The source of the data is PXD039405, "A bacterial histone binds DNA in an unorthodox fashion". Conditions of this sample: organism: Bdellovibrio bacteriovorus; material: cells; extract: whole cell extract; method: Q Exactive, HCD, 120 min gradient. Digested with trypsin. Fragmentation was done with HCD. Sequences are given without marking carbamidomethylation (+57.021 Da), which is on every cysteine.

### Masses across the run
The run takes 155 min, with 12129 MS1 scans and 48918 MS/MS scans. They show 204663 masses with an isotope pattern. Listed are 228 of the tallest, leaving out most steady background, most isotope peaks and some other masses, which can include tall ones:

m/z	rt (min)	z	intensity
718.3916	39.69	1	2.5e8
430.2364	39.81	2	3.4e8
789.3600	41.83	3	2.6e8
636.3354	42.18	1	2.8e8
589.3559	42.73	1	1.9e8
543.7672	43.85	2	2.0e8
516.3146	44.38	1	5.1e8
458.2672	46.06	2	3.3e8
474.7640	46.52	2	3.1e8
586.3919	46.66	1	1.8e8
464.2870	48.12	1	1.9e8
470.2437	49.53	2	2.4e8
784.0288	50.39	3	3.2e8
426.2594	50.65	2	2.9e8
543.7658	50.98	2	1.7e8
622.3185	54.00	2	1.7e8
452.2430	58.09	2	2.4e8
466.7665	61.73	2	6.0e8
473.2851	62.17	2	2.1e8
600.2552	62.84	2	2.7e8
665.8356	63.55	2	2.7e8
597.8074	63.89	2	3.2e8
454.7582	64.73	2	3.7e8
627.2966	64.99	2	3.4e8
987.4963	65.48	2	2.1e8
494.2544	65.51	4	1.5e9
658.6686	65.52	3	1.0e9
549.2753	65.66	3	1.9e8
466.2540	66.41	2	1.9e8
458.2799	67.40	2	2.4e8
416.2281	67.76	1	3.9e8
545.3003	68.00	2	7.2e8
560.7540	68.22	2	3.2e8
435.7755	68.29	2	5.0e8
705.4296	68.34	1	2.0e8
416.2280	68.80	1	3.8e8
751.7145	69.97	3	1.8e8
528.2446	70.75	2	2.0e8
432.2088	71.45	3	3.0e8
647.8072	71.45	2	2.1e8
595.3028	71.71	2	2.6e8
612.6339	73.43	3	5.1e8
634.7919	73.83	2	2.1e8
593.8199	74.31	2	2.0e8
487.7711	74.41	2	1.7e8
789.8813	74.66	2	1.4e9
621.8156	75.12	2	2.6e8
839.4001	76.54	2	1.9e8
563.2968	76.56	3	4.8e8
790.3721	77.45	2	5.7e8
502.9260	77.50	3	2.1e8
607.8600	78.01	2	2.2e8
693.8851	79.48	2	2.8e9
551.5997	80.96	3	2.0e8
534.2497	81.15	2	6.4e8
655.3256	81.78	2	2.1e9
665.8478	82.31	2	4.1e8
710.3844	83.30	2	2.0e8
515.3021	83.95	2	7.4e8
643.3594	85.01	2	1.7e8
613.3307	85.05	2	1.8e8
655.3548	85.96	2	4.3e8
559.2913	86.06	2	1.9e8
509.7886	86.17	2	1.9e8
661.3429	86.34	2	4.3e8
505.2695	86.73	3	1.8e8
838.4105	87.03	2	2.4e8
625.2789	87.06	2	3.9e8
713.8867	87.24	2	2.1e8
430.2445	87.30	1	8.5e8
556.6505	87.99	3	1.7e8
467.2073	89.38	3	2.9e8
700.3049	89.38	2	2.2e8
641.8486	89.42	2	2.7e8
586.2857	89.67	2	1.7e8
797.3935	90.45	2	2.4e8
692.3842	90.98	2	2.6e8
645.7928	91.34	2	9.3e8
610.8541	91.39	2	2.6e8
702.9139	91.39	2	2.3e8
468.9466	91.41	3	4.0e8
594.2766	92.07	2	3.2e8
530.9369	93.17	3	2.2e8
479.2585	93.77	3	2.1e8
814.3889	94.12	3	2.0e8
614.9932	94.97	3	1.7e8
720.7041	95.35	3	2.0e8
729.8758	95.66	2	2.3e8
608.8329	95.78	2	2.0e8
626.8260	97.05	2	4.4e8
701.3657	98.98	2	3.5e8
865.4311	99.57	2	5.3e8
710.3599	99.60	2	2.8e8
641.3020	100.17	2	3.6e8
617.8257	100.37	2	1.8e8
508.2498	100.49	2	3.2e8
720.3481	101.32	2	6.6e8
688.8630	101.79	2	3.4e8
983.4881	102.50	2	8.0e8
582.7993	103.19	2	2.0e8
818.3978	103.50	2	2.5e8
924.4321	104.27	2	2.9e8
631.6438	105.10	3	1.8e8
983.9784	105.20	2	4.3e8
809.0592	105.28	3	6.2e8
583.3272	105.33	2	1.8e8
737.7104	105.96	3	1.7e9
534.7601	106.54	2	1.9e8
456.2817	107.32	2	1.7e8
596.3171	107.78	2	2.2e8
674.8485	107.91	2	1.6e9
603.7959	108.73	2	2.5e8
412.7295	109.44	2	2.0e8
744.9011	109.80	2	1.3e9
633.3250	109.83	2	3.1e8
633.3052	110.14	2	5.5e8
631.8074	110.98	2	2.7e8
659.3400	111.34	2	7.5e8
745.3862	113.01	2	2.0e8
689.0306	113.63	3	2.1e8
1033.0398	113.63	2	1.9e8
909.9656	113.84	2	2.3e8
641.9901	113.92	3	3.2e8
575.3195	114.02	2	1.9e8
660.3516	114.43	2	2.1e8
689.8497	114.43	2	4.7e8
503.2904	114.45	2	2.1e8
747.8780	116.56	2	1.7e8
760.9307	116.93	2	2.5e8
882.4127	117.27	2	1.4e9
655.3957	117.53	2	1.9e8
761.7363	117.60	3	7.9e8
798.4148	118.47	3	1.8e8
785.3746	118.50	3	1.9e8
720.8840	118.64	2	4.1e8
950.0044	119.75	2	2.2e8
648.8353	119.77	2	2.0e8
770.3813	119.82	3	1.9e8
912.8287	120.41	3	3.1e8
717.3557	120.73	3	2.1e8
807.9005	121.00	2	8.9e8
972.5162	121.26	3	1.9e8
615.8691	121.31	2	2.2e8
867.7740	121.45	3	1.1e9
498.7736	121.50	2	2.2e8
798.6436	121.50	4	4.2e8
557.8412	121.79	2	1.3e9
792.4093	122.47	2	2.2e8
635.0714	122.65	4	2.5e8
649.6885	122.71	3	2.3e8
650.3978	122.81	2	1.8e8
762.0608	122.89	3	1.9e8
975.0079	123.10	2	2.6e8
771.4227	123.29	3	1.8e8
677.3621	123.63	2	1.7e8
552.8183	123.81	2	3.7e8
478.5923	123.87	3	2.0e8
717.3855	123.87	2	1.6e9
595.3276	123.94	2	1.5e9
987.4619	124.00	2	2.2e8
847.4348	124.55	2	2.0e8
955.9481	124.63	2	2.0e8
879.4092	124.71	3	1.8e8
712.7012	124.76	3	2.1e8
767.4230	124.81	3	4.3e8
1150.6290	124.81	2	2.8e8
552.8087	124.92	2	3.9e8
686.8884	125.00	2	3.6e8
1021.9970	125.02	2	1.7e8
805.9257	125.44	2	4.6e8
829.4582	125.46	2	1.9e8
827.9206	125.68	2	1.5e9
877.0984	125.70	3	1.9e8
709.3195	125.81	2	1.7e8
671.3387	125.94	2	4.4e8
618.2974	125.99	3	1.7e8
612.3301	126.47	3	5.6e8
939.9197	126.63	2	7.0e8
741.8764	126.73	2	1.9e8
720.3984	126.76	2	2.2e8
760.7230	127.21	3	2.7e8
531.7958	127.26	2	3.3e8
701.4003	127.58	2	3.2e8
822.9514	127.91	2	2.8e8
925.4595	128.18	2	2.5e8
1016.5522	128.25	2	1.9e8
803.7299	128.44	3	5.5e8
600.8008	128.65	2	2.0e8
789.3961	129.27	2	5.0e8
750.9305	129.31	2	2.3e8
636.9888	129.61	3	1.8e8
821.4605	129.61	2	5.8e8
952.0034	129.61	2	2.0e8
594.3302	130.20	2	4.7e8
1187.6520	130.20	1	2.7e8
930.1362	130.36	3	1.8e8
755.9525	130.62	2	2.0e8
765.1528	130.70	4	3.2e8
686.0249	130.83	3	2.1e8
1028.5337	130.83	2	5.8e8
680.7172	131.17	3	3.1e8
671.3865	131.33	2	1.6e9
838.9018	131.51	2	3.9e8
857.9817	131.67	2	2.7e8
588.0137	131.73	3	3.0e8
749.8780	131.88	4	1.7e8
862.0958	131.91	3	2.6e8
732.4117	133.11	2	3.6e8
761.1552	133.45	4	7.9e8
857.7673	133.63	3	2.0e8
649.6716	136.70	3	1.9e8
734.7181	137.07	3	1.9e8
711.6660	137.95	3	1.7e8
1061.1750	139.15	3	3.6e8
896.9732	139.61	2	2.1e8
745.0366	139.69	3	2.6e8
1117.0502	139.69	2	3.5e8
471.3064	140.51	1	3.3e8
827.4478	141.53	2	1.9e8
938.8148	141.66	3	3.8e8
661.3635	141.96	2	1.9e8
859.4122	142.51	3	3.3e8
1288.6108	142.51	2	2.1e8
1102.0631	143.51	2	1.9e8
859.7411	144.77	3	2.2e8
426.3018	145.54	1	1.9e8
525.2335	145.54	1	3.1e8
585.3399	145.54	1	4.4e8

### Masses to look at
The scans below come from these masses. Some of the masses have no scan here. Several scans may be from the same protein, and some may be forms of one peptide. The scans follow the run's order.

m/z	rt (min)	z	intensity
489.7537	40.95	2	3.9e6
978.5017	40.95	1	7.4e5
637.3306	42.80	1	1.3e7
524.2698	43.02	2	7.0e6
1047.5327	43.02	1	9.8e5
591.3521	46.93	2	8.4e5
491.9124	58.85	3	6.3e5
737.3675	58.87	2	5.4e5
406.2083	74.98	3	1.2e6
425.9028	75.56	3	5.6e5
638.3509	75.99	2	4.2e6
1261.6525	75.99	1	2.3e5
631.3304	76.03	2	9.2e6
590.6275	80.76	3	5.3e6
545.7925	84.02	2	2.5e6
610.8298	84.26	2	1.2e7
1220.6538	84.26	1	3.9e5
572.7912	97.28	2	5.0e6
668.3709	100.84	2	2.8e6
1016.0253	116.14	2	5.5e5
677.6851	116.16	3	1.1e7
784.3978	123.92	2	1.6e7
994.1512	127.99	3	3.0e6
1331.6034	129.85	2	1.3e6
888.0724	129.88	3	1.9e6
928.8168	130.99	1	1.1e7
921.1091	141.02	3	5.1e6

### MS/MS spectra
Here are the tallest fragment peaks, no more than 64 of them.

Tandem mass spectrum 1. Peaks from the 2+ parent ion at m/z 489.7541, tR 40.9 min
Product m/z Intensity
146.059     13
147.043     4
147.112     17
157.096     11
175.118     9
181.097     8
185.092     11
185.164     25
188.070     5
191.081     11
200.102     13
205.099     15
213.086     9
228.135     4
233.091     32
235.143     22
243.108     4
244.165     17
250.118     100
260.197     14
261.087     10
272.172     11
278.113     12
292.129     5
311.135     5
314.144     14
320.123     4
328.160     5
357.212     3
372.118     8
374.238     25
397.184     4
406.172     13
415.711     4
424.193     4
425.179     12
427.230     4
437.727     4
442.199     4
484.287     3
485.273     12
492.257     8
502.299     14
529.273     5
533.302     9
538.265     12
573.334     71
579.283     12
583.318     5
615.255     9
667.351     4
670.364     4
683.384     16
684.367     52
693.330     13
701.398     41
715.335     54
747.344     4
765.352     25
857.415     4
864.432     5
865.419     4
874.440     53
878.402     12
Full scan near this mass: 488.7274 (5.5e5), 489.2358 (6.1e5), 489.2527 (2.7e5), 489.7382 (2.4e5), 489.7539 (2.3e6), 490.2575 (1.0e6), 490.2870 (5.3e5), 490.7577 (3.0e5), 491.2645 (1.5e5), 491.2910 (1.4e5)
First choice: NYQAQNLK - 0.99
Explained peaks: {"y1": 147.112, "internal-QA": 200.102, "internal-NL": 228.135, "internal-QN": 243.108, "a2": 250.118, "y2": 260.197, "b2-NH3": 261.087, "b2": 278.113, "internal-YQ": 292.129, "internal-AQN": 314.144, "internal-QAQ": 328.160, "y3-NH3": 357.212, "y3": 374.238, "b3": 406.172, "internal-AQNL": 427.230, "y4-H2O": 484.287, "y4-NH3": 485.273, "y4": 502.299, "y5": 573.334, "y6-NH3": 684.367, "y6": 701.398}

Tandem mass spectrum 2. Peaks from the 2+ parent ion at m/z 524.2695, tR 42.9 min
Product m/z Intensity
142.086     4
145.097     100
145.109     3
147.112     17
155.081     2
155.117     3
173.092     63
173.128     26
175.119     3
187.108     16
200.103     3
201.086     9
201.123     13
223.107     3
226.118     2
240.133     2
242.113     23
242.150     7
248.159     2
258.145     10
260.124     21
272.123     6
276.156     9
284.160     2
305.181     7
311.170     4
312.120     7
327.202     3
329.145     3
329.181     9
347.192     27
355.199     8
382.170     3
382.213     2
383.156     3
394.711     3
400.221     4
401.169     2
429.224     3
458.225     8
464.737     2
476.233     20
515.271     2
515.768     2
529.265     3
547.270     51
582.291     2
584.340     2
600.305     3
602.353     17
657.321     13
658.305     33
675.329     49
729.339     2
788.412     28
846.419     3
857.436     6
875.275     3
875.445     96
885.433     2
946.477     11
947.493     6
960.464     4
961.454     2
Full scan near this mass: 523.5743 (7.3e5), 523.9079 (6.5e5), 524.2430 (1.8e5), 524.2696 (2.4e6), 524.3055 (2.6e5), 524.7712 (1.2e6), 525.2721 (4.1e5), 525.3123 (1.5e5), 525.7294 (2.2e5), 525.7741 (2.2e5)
First choice: TASLQAEAEK - 0.99
Explained peaks: {"a2": 145.097, "y1": 147.112, "b2-H2O": 155.081, "b2": 173.092, "internal-SL-CO": 173.128, "internal-QA": 200.103, "internal-AE": 201.086, "internal-SL": 201.123, "b3-H2O": 242.113, "internal-LQ": 242.150, "y2-H2O": 258.145, "b3": 260.124, "internal-AEA": 272.123, "y2": 276.156, "internal-QAE": 329.145, "y3-H2O": 329.181, "y3": 347.192, "b4-H2O": 355.199, "y7++": 394.711, "internal-ASLQ": 400.221, "internal-AEAE": 401.169, "y8-H2O++": 429.224, "y4-H2O": 458.225, "y9-H2O++": 464.737, "y4": 476.233, "y5-H2O": 529.265, "y5": 547.270, "y6-H2O": 657.321, "y6-NH3": 658.305, "y6": 675.329, "y7": 788.412, "y8-H2O": 857.436, "y8": 875.445, "y9": 946.477}

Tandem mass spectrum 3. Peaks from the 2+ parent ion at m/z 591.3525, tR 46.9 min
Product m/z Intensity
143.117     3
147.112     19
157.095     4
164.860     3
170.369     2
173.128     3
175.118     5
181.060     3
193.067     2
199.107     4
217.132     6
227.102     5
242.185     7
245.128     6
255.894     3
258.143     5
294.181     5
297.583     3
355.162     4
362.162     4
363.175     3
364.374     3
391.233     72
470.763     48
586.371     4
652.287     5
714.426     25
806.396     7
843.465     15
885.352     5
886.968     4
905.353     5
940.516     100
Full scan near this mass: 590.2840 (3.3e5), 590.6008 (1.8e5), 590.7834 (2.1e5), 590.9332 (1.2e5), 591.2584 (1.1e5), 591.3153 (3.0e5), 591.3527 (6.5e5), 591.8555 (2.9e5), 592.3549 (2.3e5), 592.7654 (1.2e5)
First choice: LKPEQQALVR - 0.99
Explained peaks: {"y1": 175.118, "internal-PE-CO": 199.107, "internal-PE": 227.102, "b2": 242.185, "internal-PEQ": 355.162, "y8++": 470.763, "y5": 586.371, "y6": 714.426, "y7": 843.465, "y8": 940.516}

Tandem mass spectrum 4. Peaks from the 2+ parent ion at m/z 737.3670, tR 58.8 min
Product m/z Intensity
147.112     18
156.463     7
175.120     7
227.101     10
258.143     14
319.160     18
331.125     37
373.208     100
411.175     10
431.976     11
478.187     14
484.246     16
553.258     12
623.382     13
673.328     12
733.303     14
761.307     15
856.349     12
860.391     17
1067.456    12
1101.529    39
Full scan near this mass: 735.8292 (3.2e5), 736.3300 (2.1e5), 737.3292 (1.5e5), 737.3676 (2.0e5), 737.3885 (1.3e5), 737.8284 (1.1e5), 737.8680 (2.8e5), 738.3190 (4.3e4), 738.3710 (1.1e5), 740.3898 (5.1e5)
First choice: KEDCDIVLQPEK - 0.99
Explained peaks: {"y1": 147.112, "internal-PE": 227.101, "b2": 258.143, "y3": 373.208, "y4-NH3": 484.246, "y11++": 673.328, "b6": 761.307, "b7": 860.391, "b9": 1101.529}

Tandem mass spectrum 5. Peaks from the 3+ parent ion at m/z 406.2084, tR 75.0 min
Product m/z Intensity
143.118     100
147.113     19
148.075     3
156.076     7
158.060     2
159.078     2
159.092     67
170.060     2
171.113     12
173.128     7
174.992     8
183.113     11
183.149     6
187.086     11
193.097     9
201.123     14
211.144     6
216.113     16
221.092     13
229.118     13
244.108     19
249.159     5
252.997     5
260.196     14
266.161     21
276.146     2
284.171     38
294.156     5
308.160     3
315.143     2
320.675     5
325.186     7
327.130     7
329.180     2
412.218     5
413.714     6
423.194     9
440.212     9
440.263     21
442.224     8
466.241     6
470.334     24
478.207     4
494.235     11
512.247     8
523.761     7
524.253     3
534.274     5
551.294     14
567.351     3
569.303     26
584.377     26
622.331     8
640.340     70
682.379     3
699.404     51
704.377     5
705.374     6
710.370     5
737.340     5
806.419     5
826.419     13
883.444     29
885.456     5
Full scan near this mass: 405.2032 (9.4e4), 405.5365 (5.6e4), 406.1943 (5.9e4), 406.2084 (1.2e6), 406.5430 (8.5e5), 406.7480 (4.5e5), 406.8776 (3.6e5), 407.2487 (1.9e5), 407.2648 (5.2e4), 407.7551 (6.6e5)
First choice: GLYGWAEGVHK - 0.99
Explained peaks: {"a2": 143.118, "y1": 147.113, "imm. W": 159.092, "b2": 171.113, "internal-YG-CO": 193.097, "internal-GW-CO": 216.113, "internal-YG": 221.092, "internal-GW": 244.108, "y2-H2O": 266.161, "y2": 284.171, "internal-GVH": 294.156, "internal-GWA": 315.143, "y6++": 320.675, "y7++": 413.714, "y4": 440.263, "y8++": 442.224, "internal-YGWA": 478.207, "y9++": 523.761, "y5-H2O": 551.294, "y5": 569.303, "y6-H2O": 622.331, "y6": 640.340, "y7": 826.419, "y8": 883.444}
Apparently also in the isolation window: LDNPILK (2+), giving b2 229.118, y2 260.196, b4 440.212, y4 470.334, y5 584.377, y6 699.404

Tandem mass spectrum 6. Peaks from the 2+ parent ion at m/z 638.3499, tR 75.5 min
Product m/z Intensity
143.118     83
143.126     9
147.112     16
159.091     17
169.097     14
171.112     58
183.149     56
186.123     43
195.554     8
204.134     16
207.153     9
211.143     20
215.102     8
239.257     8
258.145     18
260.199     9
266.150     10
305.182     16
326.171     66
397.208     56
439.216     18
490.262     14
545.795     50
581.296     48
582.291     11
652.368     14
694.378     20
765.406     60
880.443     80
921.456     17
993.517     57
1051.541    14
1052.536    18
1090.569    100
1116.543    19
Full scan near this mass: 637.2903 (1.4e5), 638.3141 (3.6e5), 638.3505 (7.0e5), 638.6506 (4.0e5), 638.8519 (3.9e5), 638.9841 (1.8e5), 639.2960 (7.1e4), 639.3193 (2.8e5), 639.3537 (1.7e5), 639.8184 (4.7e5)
First choice: GKPLDAIAAYEK - 0.99
Explained peaks: {"y1": 147.112, "b2-NH3": 169.097, "internal-PL-CO": 183.149, "b2": 186.123, "internal-PL": 211.143, "y2-H2O": 258.145, "b3-NH3": 266.150, "internal-PLD": 326.171, "internal-PLDA": 397.208, "y3": 439.216, "y10++": 545.795, "y5": 581.296, "y6": 694.378, "y7": 765.406, "y8": 880.443, "y9": 993.517, "y10": 1090.569}

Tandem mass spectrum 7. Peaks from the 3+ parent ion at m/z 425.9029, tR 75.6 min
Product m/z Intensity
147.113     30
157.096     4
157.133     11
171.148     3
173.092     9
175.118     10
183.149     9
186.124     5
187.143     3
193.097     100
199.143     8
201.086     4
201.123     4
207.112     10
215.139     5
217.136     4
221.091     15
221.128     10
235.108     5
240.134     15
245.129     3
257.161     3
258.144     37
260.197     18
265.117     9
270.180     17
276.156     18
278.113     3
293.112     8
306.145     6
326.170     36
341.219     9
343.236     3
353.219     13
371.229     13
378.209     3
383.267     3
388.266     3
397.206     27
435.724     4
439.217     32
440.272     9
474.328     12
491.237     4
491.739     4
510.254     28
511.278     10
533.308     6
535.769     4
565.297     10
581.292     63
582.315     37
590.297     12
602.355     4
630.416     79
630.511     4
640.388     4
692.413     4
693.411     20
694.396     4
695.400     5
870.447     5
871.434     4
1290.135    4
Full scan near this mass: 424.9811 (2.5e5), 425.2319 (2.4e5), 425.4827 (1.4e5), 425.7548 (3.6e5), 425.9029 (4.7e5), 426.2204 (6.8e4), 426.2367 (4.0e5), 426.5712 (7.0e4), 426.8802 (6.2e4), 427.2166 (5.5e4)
Same neutral mass as scan 6, at another charge and at about the same time. Recurring here: that scan's b2, y1, y3 and y5.
First choice: GKPLDAIAAYEK - 0.99
Explained peaks: {"y1": 147.113, "b2": 186.124, "y2-H2O": 258.144, "y2": 276.156, "internal-AAY": 306.145, "internal-PLD": 326.170, "internal-PLDA": 397.206, "y3": 439.217, "y4": 510.254, "b11++": 565.297, "y5": 581.292, "b7": 695.400}

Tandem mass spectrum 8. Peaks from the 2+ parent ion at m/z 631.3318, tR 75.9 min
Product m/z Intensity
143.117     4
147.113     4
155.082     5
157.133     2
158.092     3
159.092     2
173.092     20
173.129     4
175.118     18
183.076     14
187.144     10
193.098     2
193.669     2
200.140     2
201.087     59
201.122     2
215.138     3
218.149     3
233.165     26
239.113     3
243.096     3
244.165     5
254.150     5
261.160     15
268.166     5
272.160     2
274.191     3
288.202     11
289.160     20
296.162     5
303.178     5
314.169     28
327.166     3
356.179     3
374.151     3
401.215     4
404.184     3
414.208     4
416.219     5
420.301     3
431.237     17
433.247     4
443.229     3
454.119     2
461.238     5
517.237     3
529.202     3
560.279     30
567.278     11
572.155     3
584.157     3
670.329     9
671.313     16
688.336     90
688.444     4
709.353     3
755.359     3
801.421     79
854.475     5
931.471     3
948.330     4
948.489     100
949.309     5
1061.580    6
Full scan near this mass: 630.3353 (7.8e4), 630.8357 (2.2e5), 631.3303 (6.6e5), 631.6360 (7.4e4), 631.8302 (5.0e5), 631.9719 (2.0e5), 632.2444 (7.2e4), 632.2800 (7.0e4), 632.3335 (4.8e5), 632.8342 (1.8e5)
First choice: EAIFIQEQQR - 0.99
Explained peaks: {"y1-NH3": 158.092, "a2": 173.092, "y1": 175.118, "b2-H2O": 183.076, "b2": 201.087, "internal-IF-CO": 233.165, "internal-IF": 261.160, "b3-H2O": 296.162, "y2": 303.178, "b3": 314.169, "y6++": 401.215, "y3-NH3": 414.208, "y3": 431.237, "a4": 433.247, "b4-H2O": 443.229, "b4": 461.238, "y4": 560.279, "y5-H2O": 670.329, "y5-NH3": 671.313, "y5": 688.336, "y6": 801.421, "y7-NH3": 931.471, "y7": 948.489, "y8": 1061.580}

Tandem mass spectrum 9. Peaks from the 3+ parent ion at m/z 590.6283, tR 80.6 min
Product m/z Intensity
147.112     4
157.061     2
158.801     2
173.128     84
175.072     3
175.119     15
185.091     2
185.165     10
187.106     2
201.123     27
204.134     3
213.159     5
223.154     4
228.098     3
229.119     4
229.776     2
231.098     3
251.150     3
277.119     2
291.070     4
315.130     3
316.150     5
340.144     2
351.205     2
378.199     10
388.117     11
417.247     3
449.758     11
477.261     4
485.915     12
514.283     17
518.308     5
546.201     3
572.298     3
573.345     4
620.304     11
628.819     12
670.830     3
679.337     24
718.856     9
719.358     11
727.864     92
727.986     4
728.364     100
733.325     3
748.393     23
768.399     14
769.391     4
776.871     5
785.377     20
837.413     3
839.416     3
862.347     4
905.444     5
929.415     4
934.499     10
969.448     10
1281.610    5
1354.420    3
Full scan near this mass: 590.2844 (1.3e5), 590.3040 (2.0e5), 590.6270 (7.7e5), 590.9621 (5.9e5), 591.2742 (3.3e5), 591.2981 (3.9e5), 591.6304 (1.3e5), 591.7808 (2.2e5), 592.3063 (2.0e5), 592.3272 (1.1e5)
First choice: SLDPTNDELPDRIER - 0.99
Explained peaks: {"a2": 173.128, "y1": 175.119, "b2": 201.123, "internal-LD": 229.119, "b3": 316.150, "y3": 417.247, "y7++": 449.758, "y8++": 514.283, "y4": 573.345, "y10-NH3++": 620.304, "y10++": 628.819, "y11-NH3++": 670.830, "y11++": 679.337, "y12-H2O++": 718.856, "y12-NH3++": 719.358, "y12++": 727.864, "y12++ isotope": 728.364, "y6-NH3": 768.399, "y13-NH3++": 776.871, "y13++": 785.377}

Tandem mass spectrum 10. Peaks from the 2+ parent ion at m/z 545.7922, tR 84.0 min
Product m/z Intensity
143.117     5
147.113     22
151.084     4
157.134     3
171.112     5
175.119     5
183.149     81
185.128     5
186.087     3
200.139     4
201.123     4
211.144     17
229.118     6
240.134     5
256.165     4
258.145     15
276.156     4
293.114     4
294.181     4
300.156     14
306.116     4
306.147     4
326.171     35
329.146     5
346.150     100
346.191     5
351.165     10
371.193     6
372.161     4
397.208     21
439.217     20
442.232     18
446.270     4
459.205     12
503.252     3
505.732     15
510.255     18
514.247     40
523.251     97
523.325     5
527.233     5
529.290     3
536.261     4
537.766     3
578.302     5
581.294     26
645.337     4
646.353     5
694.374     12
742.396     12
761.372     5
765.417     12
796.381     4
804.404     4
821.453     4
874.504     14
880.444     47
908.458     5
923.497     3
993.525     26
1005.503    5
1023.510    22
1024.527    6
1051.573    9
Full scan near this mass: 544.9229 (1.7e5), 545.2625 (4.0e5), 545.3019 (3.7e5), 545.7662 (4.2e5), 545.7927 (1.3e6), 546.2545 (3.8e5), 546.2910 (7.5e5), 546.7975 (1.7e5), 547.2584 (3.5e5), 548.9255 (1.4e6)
Relative to scan 6, the neutral mass is about 185.12 Da lighter. Shared peaks include scan 6's y1, y3, y5, y6, y7, y8 and y9.
First choice: PLDAIAAYEK - 0.99
Explained peaks: {"y1": 147.113, "internal-AI-CO": 157.134, "a2": 183.149, "internal-AI": 185.128, "internal-LD-CO": 201.123, "b2": 211.144, "internal-LD": 229.118, "internal-AIA": 256.165, "y2-H2O": 258.145, "y2": 276.156, "internal-YE": 293.114, "internal-LDA": 300.156, "internal-AAY": 306.147, "b3": 326.171, "internal-DAIA": 371.193, "b4": 397.208, "y3": 439.217, "y4": 510.255, "y5": 581.294, "y6": 694.374, "y7": 765.417, "y8": 880.444, "y9": 993.525}

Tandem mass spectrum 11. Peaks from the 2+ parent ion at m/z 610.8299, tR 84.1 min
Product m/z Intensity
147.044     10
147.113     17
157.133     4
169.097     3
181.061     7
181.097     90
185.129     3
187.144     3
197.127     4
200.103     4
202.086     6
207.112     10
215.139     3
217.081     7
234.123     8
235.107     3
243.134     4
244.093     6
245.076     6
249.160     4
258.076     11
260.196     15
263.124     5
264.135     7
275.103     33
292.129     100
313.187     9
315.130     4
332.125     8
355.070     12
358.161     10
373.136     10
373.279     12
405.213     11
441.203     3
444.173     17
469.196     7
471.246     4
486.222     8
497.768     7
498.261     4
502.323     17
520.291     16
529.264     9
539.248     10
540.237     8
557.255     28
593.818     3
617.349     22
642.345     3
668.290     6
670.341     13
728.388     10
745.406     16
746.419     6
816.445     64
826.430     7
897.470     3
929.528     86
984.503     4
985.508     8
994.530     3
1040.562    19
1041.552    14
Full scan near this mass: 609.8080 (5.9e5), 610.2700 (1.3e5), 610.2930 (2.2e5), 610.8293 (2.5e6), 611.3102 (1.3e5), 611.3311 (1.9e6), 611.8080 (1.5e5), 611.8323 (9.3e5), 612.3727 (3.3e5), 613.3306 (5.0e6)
First choice: YQLAQDEIIK - 0.99
Explained peaks: {"y1": 147.113, "internal-LA-CO": 157.133, "internal-LA": 185.129, "internal-AQ": 200.103, "internal-EI-CO": 215.139, "internal-DE-CO": 217.081, "internal-EI": 243.134, "internal-QD": 244.093, "internal-DE": 245.076, "y2": 260.196, "a2": 264.135, "b2-NH3": 275.103, "b2": 292.129, "internal-QLA": 313.187, "internal-AQD": 315.130, "internal-DEI": 358.161, "internal-QDE": 373.136, "y3": 373.279, "b3": 405.213, "internal-AQDE": 444.173, "internal-DEII": 471.246, "internal-QDEI": 486.222, "y4": 502.323, "y9-H2O++": 520.291, "y5": 617.349, "y6": 745.406, "y7": 816.445, "y8": 929.528, "y9-NH3": 1040.562}

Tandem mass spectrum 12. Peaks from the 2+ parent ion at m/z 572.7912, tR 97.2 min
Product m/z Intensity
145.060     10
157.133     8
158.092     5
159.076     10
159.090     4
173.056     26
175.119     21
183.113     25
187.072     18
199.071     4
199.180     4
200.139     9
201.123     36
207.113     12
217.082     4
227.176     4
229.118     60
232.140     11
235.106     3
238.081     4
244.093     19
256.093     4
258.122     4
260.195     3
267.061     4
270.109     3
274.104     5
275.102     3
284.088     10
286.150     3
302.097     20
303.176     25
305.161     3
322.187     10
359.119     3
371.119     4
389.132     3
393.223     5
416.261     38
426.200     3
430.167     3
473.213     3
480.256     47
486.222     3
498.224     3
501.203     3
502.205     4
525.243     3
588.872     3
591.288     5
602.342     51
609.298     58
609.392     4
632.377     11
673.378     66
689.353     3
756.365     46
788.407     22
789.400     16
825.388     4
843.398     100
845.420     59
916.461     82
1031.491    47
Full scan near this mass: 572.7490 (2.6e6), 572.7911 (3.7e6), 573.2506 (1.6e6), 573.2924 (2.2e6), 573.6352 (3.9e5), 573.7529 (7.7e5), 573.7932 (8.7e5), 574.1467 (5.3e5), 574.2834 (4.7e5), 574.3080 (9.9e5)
First choice: LDAGDAWIAGR - 0.99
Explained peaks: {"y1-NH3": 158.092, "internal-DA-CO": 159.076, "imm. W": 159.090, "y1": 175.119, "internal-DA": 187.072, "a2": 201.123, "b2": 229.118, "y2": 232.140, "internal-DAG": 244.093, "internal-AW": 258.122, "y3-NH3": 286.150, "y3": 303.176, "internal-DAGD": 359.119, "y4": 416.261, "y5": 602.342, "y6": 673.378, "y7": 788.407, "y8": 845.420, "y9": 916.461, "y10": 1031.491}
Apparently also in the isolation window: DGESFESAFR (2+), giving b2 173.056, b3 302.097, y2 322.187, b4 389.132, y3 393.223, y4 480.256, y5 609.298, y6 756.365, y7 843.398

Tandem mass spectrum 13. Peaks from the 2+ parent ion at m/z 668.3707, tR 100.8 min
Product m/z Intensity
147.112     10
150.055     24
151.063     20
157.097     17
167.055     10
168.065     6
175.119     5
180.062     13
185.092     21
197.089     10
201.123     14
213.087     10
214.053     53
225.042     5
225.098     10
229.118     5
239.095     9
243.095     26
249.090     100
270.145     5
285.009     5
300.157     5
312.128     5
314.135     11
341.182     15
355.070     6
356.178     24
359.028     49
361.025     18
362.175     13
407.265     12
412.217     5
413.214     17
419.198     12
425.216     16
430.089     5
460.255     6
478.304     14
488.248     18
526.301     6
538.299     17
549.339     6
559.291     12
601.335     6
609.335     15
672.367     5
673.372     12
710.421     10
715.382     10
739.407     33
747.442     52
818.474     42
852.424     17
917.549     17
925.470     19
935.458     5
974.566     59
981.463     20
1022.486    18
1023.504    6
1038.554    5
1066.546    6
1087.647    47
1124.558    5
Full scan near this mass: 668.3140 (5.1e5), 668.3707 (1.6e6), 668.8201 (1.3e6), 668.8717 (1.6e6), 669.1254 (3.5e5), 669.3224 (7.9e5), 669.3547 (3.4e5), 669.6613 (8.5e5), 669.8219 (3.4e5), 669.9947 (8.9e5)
First choice: TM(ox)IGVAPTAAFIK - 0.99
Explained peaks: {"y1": 147.112, "b2-CH4SO": 185.092, "b2": 249.090, "internal-APT": 270.145, "internal-APTA": 341.182, "b3": 362.175, "y3": 407.265, "b4": 419.198, "y4": 478.304, "internal-PTAAF": 488.248, "y5": 549.339, "internal-PTAAFI": 601.335, "y12-NH3++": 609.335, "y7": 747.442, "y8": 818.474, "y9": 917.549, "y10": 974.566, "y11": 1087.647}

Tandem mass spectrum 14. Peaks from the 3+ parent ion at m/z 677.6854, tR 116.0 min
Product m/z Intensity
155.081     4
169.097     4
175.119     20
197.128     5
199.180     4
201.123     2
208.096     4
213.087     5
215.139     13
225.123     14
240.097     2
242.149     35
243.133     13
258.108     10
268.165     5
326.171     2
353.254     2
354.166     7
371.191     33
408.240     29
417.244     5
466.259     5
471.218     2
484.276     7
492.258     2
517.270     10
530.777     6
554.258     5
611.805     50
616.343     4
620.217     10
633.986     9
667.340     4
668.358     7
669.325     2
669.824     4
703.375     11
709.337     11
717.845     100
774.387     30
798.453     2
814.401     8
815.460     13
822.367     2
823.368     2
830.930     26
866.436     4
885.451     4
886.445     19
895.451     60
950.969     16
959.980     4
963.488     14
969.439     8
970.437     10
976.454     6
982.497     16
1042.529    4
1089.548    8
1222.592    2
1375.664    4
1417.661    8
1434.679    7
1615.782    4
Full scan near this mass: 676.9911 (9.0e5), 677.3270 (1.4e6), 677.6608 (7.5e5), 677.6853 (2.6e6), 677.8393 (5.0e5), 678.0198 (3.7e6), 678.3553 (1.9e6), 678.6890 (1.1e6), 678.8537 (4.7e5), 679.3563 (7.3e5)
First choice: IQEIIPDYEDIREIER - 0.99
Explained peaks: {"y1": 175.119, "internal-PD": 213.087, "internal-EI-CO": 215.139, "b2-NH3": 225.123, "internal-QE-H2O": 240.097, "b2": 242.149, "internal-EI": 243.133, "internal-QE": 258.108, "internal-IPD": 326.171, "b3-NH3": 354.166, "b3": 371.191, "y6++": 408.240, "y3": 417.244, "b4": 484.276, "y9++": 611.805, "internal-PDYED": 620.217, "y10++": 669.325, "y10++ isotope": 669.824, "y11-NH3++": 709.337, "y11++": 717.845, "y12++": 774.387, "y6-NH3": 798.453, "y13++": 830.930, "y14-H2O++": 886.445, "y14++": 895.451, "y15-NH3++": 950.969, "y9": 1222.592, "y11-NH3": 1417.661, "y11": 1434.679}

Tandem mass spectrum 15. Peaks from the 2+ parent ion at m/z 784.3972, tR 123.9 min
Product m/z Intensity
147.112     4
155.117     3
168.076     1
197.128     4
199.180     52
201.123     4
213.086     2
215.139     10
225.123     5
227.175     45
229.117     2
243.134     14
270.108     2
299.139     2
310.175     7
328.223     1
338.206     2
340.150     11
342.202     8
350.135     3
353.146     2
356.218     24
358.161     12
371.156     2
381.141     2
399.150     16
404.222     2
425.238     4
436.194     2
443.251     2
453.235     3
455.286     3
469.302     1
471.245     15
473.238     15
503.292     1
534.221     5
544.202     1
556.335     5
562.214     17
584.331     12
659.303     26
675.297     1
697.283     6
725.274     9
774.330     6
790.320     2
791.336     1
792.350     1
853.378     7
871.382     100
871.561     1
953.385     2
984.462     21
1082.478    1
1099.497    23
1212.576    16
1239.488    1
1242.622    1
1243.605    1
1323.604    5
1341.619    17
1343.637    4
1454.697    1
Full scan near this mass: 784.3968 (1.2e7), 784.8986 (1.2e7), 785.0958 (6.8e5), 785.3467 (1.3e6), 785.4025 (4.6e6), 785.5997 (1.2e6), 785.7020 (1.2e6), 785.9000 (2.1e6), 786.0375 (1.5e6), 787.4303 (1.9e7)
First choice: ILELDIPDGEYYK - 0.99
Explained peaks: {"y1": 147.112, "a2": 199.180, "internal-LD-CO": 201.123, "internal-PD": 213.086, "internal-LE-CO": 215.139, "internal-LE-H2O": 225.123, "b2": 227.175, "internal-LD": 229.117, "internal-LE": 243.134, "internal-PDG": 270.108, "y2": 310.175, "a3": 328.223, "b3-H2O": 338.206, "internal-ELD-H2O": 340.150, "internal-LDI": 342.202, "internal-GEY": 350.135, "b3": 356.218, "internal-ELD": 358.161, "internal-PDGE": 399.150, "y7++": 436.194, "b4": 469.302, "internal-LELD": 471.245, "y3": 473.238, "a5": 556.335, "internal-PDGEY": 562.214, "b5": 584.331, "y5": 659.303, "internal-PDGEYY": 725.274, "y6": 774.330, "y7-H2O": 853.378, "y7": 871.382, "y8": 984.462, "y9": 1099.497, "y10": 1212.576, "y11-H2O": 1323.604, "y11": 1341.619, "y12": 1454.697}

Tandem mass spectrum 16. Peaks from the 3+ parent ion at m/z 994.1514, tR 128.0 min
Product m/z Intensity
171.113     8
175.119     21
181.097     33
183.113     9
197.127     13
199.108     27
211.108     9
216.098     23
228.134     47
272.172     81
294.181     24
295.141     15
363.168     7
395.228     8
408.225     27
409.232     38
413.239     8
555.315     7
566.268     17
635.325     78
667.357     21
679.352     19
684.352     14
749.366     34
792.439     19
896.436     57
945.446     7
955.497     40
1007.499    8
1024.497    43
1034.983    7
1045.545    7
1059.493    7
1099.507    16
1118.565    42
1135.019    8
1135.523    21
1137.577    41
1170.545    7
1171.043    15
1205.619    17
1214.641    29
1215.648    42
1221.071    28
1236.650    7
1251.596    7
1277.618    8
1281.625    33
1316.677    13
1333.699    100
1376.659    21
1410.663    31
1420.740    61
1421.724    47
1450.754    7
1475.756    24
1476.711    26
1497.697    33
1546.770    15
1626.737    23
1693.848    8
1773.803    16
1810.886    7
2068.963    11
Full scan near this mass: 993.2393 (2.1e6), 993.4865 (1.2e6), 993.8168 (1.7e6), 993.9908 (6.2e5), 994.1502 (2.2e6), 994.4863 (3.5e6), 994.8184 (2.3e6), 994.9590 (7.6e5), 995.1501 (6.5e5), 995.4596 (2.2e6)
First choice: INPTITAAEMEDCLSPVLQFNPEHPR picked at isotope +1 - 0.99
Explained peaks: {"internal-PT-CO": 171.113, "y1": 175.119, "internal-PT-H2O": 181.097, "internal-PV": 197.127, "internal-PT": 199.108, "b2-NH3": 211.108, "b2": 228.134, "y2": 272.172, "b4-H2O": 408.225, "y3": 409.232, "internal-PTIT": 413.239, "internal-PTITAA": 555.315, "y5": 635.325, "y11++": 667.357, "y6": 749.366, "y7": 896.436, "y8": 1024.497, "y17++": 1034.983, "y18++": 1099.507, "y19++": 1135.019, "y19++ isotope": 1135.523, "y9": 1137.577, "y20++": 1170.545, "y20++ isotope": 1171.043, "y21++": 1221.071, "y10": 1236.650, "y22++": 1277.618, "y11-NH3": 1316.677, "y11": 1333.699, "y24++": 1376.659, "y12": 1420.740, "y14": 1693.848, "y17": 2068.963}

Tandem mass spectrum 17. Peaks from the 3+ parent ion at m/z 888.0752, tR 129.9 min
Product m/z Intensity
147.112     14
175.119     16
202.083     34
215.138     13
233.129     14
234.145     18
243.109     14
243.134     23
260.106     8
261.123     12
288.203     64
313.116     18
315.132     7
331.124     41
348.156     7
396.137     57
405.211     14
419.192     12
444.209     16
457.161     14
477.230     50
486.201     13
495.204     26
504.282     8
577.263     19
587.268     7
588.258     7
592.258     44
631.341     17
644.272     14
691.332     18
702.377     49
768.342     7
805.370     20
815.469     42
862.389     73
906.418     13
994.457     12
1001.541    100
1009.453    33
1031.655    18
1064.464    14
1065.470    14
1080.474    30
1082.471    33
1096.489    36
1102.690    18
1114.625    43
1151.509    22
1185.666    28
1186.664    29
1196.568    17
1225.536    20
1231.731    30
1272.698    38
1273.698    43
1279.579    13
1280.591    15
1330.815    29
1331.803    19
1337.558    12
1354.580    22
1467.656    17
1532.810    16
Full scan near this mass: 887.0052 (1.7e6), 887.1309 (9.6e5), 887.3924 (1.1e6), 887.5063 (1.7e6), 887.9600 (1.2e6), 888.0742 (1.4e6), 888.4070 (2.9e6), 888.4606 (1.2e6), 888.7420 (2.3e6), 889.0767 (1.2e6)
First choice: QMMTLYQEGILEESFGNVDGGESK - 0.70; else QMMTIYQEGILEESFGNVDGGESK - 0.25
Explained peaks, taking the likeliest candidate: {"y1": 147.112, "y2": 234.145, "b2": 260.106, "internal-QEG": 315.132, "internal-GGES": 331.124, "internal-LYQ": 405.211, "y5": 477.230, "b5-H2O": 587.268, "b5-NH3": 588.258, "y6": 592.258, "y7": 691.332, "b6": 768.342, "y8": 805.370, "y9": 862.389, "y10": 1009.453, "b9-H2O": 1064.464, "b9-H2O isotope": 1065.470, "b9": 1082.471, "y11": 1096.489, "y12": 1225.536, "y13-NH3": 1337.558, "y13": 1354.580, "y14": 1467.656}
Apparently also in the isolation window: AGNPYSAIWIAEVDIR (2+), giving y1 175.119, b3 243.109, y2 288.203, y5 631.341, y6 702.377, y8 1001.541, y9 1114.625, y10 1185.666, y11 1272.698, y13 1532.810

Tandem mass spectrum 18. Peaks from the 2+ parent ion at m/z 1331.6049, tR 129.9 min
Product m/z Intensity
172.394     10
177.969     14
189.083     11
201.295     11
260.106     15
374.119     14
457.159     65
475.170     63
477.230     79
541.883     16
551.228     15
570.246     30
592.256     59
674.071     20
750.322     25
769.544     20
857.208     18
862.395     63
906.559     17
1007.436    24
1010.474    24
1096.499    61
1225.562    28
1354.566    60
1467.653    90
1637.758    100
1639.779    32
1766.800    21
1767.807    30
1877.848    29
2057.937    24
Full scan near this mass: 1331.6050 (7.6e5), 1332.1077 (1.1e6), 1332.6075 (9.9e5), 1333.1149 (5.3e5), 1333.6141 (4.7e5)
First choice: QMMTLYQEGILEESFGNVDGGESK - 0.65; else QMMTIYQEGILEESFGNVDGGESK - 0.25
Explained peaks, taking the likeliest candidate: {"b2": 260.106, "b3-NH3": 374.119, "b4-NH3": 475.170, "y5": 477.230, "y6": 592.256, "b6-H2O": 750.322, "y9": 862.395, "b8-H2O": 1007.436, "y11": 1096.499, "y13": 1354.566, "y14": 1467.653, "y16": 1637.758, "y17": 1766.800, "y17 isotope": 1767.807, "y18-NH3": 1877.848, "y19": 2057.937}

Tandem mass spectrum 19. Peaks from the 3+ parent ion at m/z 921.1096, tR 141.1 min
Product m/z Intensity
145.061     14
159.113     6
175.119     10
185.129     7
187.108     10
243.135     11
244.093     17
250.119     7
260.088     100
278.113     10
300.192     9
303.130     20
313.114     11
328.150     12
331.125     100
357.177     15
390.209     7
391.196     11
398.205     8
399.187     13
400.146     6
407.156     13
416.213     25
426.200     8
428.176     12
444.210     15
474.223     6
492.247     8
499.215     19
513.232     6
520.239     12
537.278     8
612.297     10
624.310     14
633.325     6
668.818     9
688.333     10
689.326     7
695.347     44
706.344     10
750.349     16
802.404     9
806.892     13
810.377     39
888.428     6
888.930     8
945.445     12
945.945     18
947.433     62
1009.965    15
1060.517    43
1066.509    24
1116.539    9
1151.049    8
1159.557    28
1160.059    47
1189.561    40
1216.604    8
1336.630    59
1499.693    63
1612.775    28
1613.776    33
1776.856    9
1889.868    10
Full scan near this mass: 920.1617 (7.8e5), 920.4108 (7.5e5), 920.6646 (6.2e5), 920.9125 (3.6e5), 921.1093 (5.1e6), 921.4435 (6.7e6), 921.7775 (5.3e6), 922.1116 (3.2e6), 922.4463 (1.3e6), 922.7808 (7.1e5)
First choice: SGDAISVLENYLYFELHDASFQSR - 0.99
Explained peaks: {"b2": 145.061, "internal-SV-CO": 159.113, "y1": 175.119, "internal-AI": 185.129, "internal-SV": 187.108, "internal-LE": 243.135, "internal-EN": 244.093, "internal-NY-CO": 250.119, "b3": 260.088, "internal-NY": 278.113, "internal-ISV": 300.192, "a4": 303.130, "b4-H2O": 313.114, "b4": 331.125, "internal-LEN": 357.177, "y3": 390.209, "internal-NYL": 391.196, "internal-ENY": 407.156, "a5": 416.213, "b5-H2O": 426.200, "b5": 444.210, "y8++": 474.223, "b6-H2O": 513.232, "internal-LENY": 520.239, "y4": 537.278, "b7-H2O": 612.297, "y5": 624.310, "y11++": 668.818, "y6": 695.347, "y12++": 750.349, "y13++": 806.892, "y7": 810.377, "y14++": 888.428, "y14++ isotope": 888.930, "y15++": 945.445, "y15++ isotope": 945.945, "y8": 947.433, "y16++": 1009.965, "y9": 1060.517, "y17++": 1066.509, "y19-NH3++": 1151.049, "y19++": 1159.557, "y19++ isotope": 1160.059, "y10": 1189.561, "y11": 1336.630, "y12": 1499.693, "y13": 1612.775, "y13 isotope": 1613.776, "y15": 1889.868}

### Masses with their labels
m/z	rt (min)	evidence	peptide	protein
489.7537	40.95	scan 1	NYQAQNLK	FHA domain-containing protein (Q6MQJ2)
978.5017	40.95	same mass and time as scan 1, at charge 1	NYQAQNLK	FHA domain-containing protein (Q6MQJ2)
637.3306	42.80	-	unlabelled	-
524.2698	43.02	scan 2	TASLQAEAEK	FHA domain-containing protein (Q6MQJ2)
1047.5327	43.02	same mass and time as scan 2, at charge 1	TASLQAEAEK	FHA domain-containing protein (Q6MQJ2)
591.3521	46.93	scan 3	LKPEQQALVR	FHA domain-containing protein (Q6MQJ2)
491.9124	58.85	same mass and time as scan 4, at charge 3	KEDCDIVLQPEK	FHA domain-containing protein (Q6MQJ2)
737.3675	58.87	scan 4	KEDCDIVLQPEK	FHA domain-containing protein (Q6MQJ2)
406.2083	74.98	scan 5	GLYGWAEGVHK	FHA domain-containing protein (Q6MQJ2)
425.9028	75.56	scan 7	GKPLDAIAAYEK	FHA domain-containing protein (Q6MQJ2)
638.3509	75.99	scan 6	GKPLDAIAAYEK	FHA domain-containing protein (Q6MQJ2)
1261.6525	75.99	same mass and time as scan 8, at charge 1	EAIFIQEQQR	FHA domain-containing protein (Q6MQJ2)
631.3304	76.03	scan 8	EAIFIQEQQR	FHA domain-containing protein (Q6MQJ2)
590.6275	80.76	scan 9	SLDPTNDELPDRIER	FHA domain-containing protein (Q6MQJ2)
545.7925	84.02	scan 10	PLDAIAAYEK	FHA domain-containing protein (Q6MQJ2)
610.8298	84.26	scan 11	YQLAQDEIIK	FHA domain-containing protein (Q6MQJ2)
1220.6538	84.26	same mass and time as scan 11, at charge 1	YQLAQDEIIK	FHA domain-containing protein (Q6MQJ2)
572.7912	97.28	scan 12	LDAGDAWIAGR	FHA domain-containing protein (Q6MQJ2)
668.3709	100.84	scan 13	TM(ox)IGVAPTAAFIK	FHA domain-containing protein (Q6MQJ2)
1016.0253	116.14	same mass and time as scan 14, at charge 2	IQEIIPDYEDIREIER	FHA domain-containing protein (Q6MQJ2)
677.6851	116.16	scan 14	IQEIIPDYEDIREIER	FHA domain-containing protein (Q6MQJ2)
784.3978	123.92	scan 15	ILELDIPDGEYYK	FHA domain-containing protein (Q6MQJ2)
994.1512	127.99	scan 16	INPTITAAEMEDCLSPVLQFNPEHPR picked at isotope +1	FHA domain-containing protein (Q6MQJ2)
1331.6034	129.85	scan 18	QMMTLYQEGILEESFGNVDGGESK (I or L uncertain)	FHA domain-containing protein (Q6MQJ2)
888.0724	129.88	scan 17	QMMTLYQEGILEESFGNVDGGESK (I or L uncertain)	FHA domain-containing protein (Q6MQJ2)
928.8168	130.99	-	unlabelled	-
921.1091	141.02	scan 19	SGDAISVLENYLYFELHDASFQSR	FHA domain-containing protein (Q6MQJ2)

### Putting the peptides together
- Scans 1, 2, 3, 4, 5, 6, 7, 8, 9, 10, 11, 12, 13, 14, 15, 16, 17, 18 and 19: 17 peptides of FHA domain-containing protein (Bd0474, Q6MQJ2). These scans cover residues 29-40, 133-145, 159-169, 224-247, 365-374, 389-414, 418-427, 454-479, 513-523, 525-536, 567-584, 595-609, 617-640 and 650-662 of its 674 residues.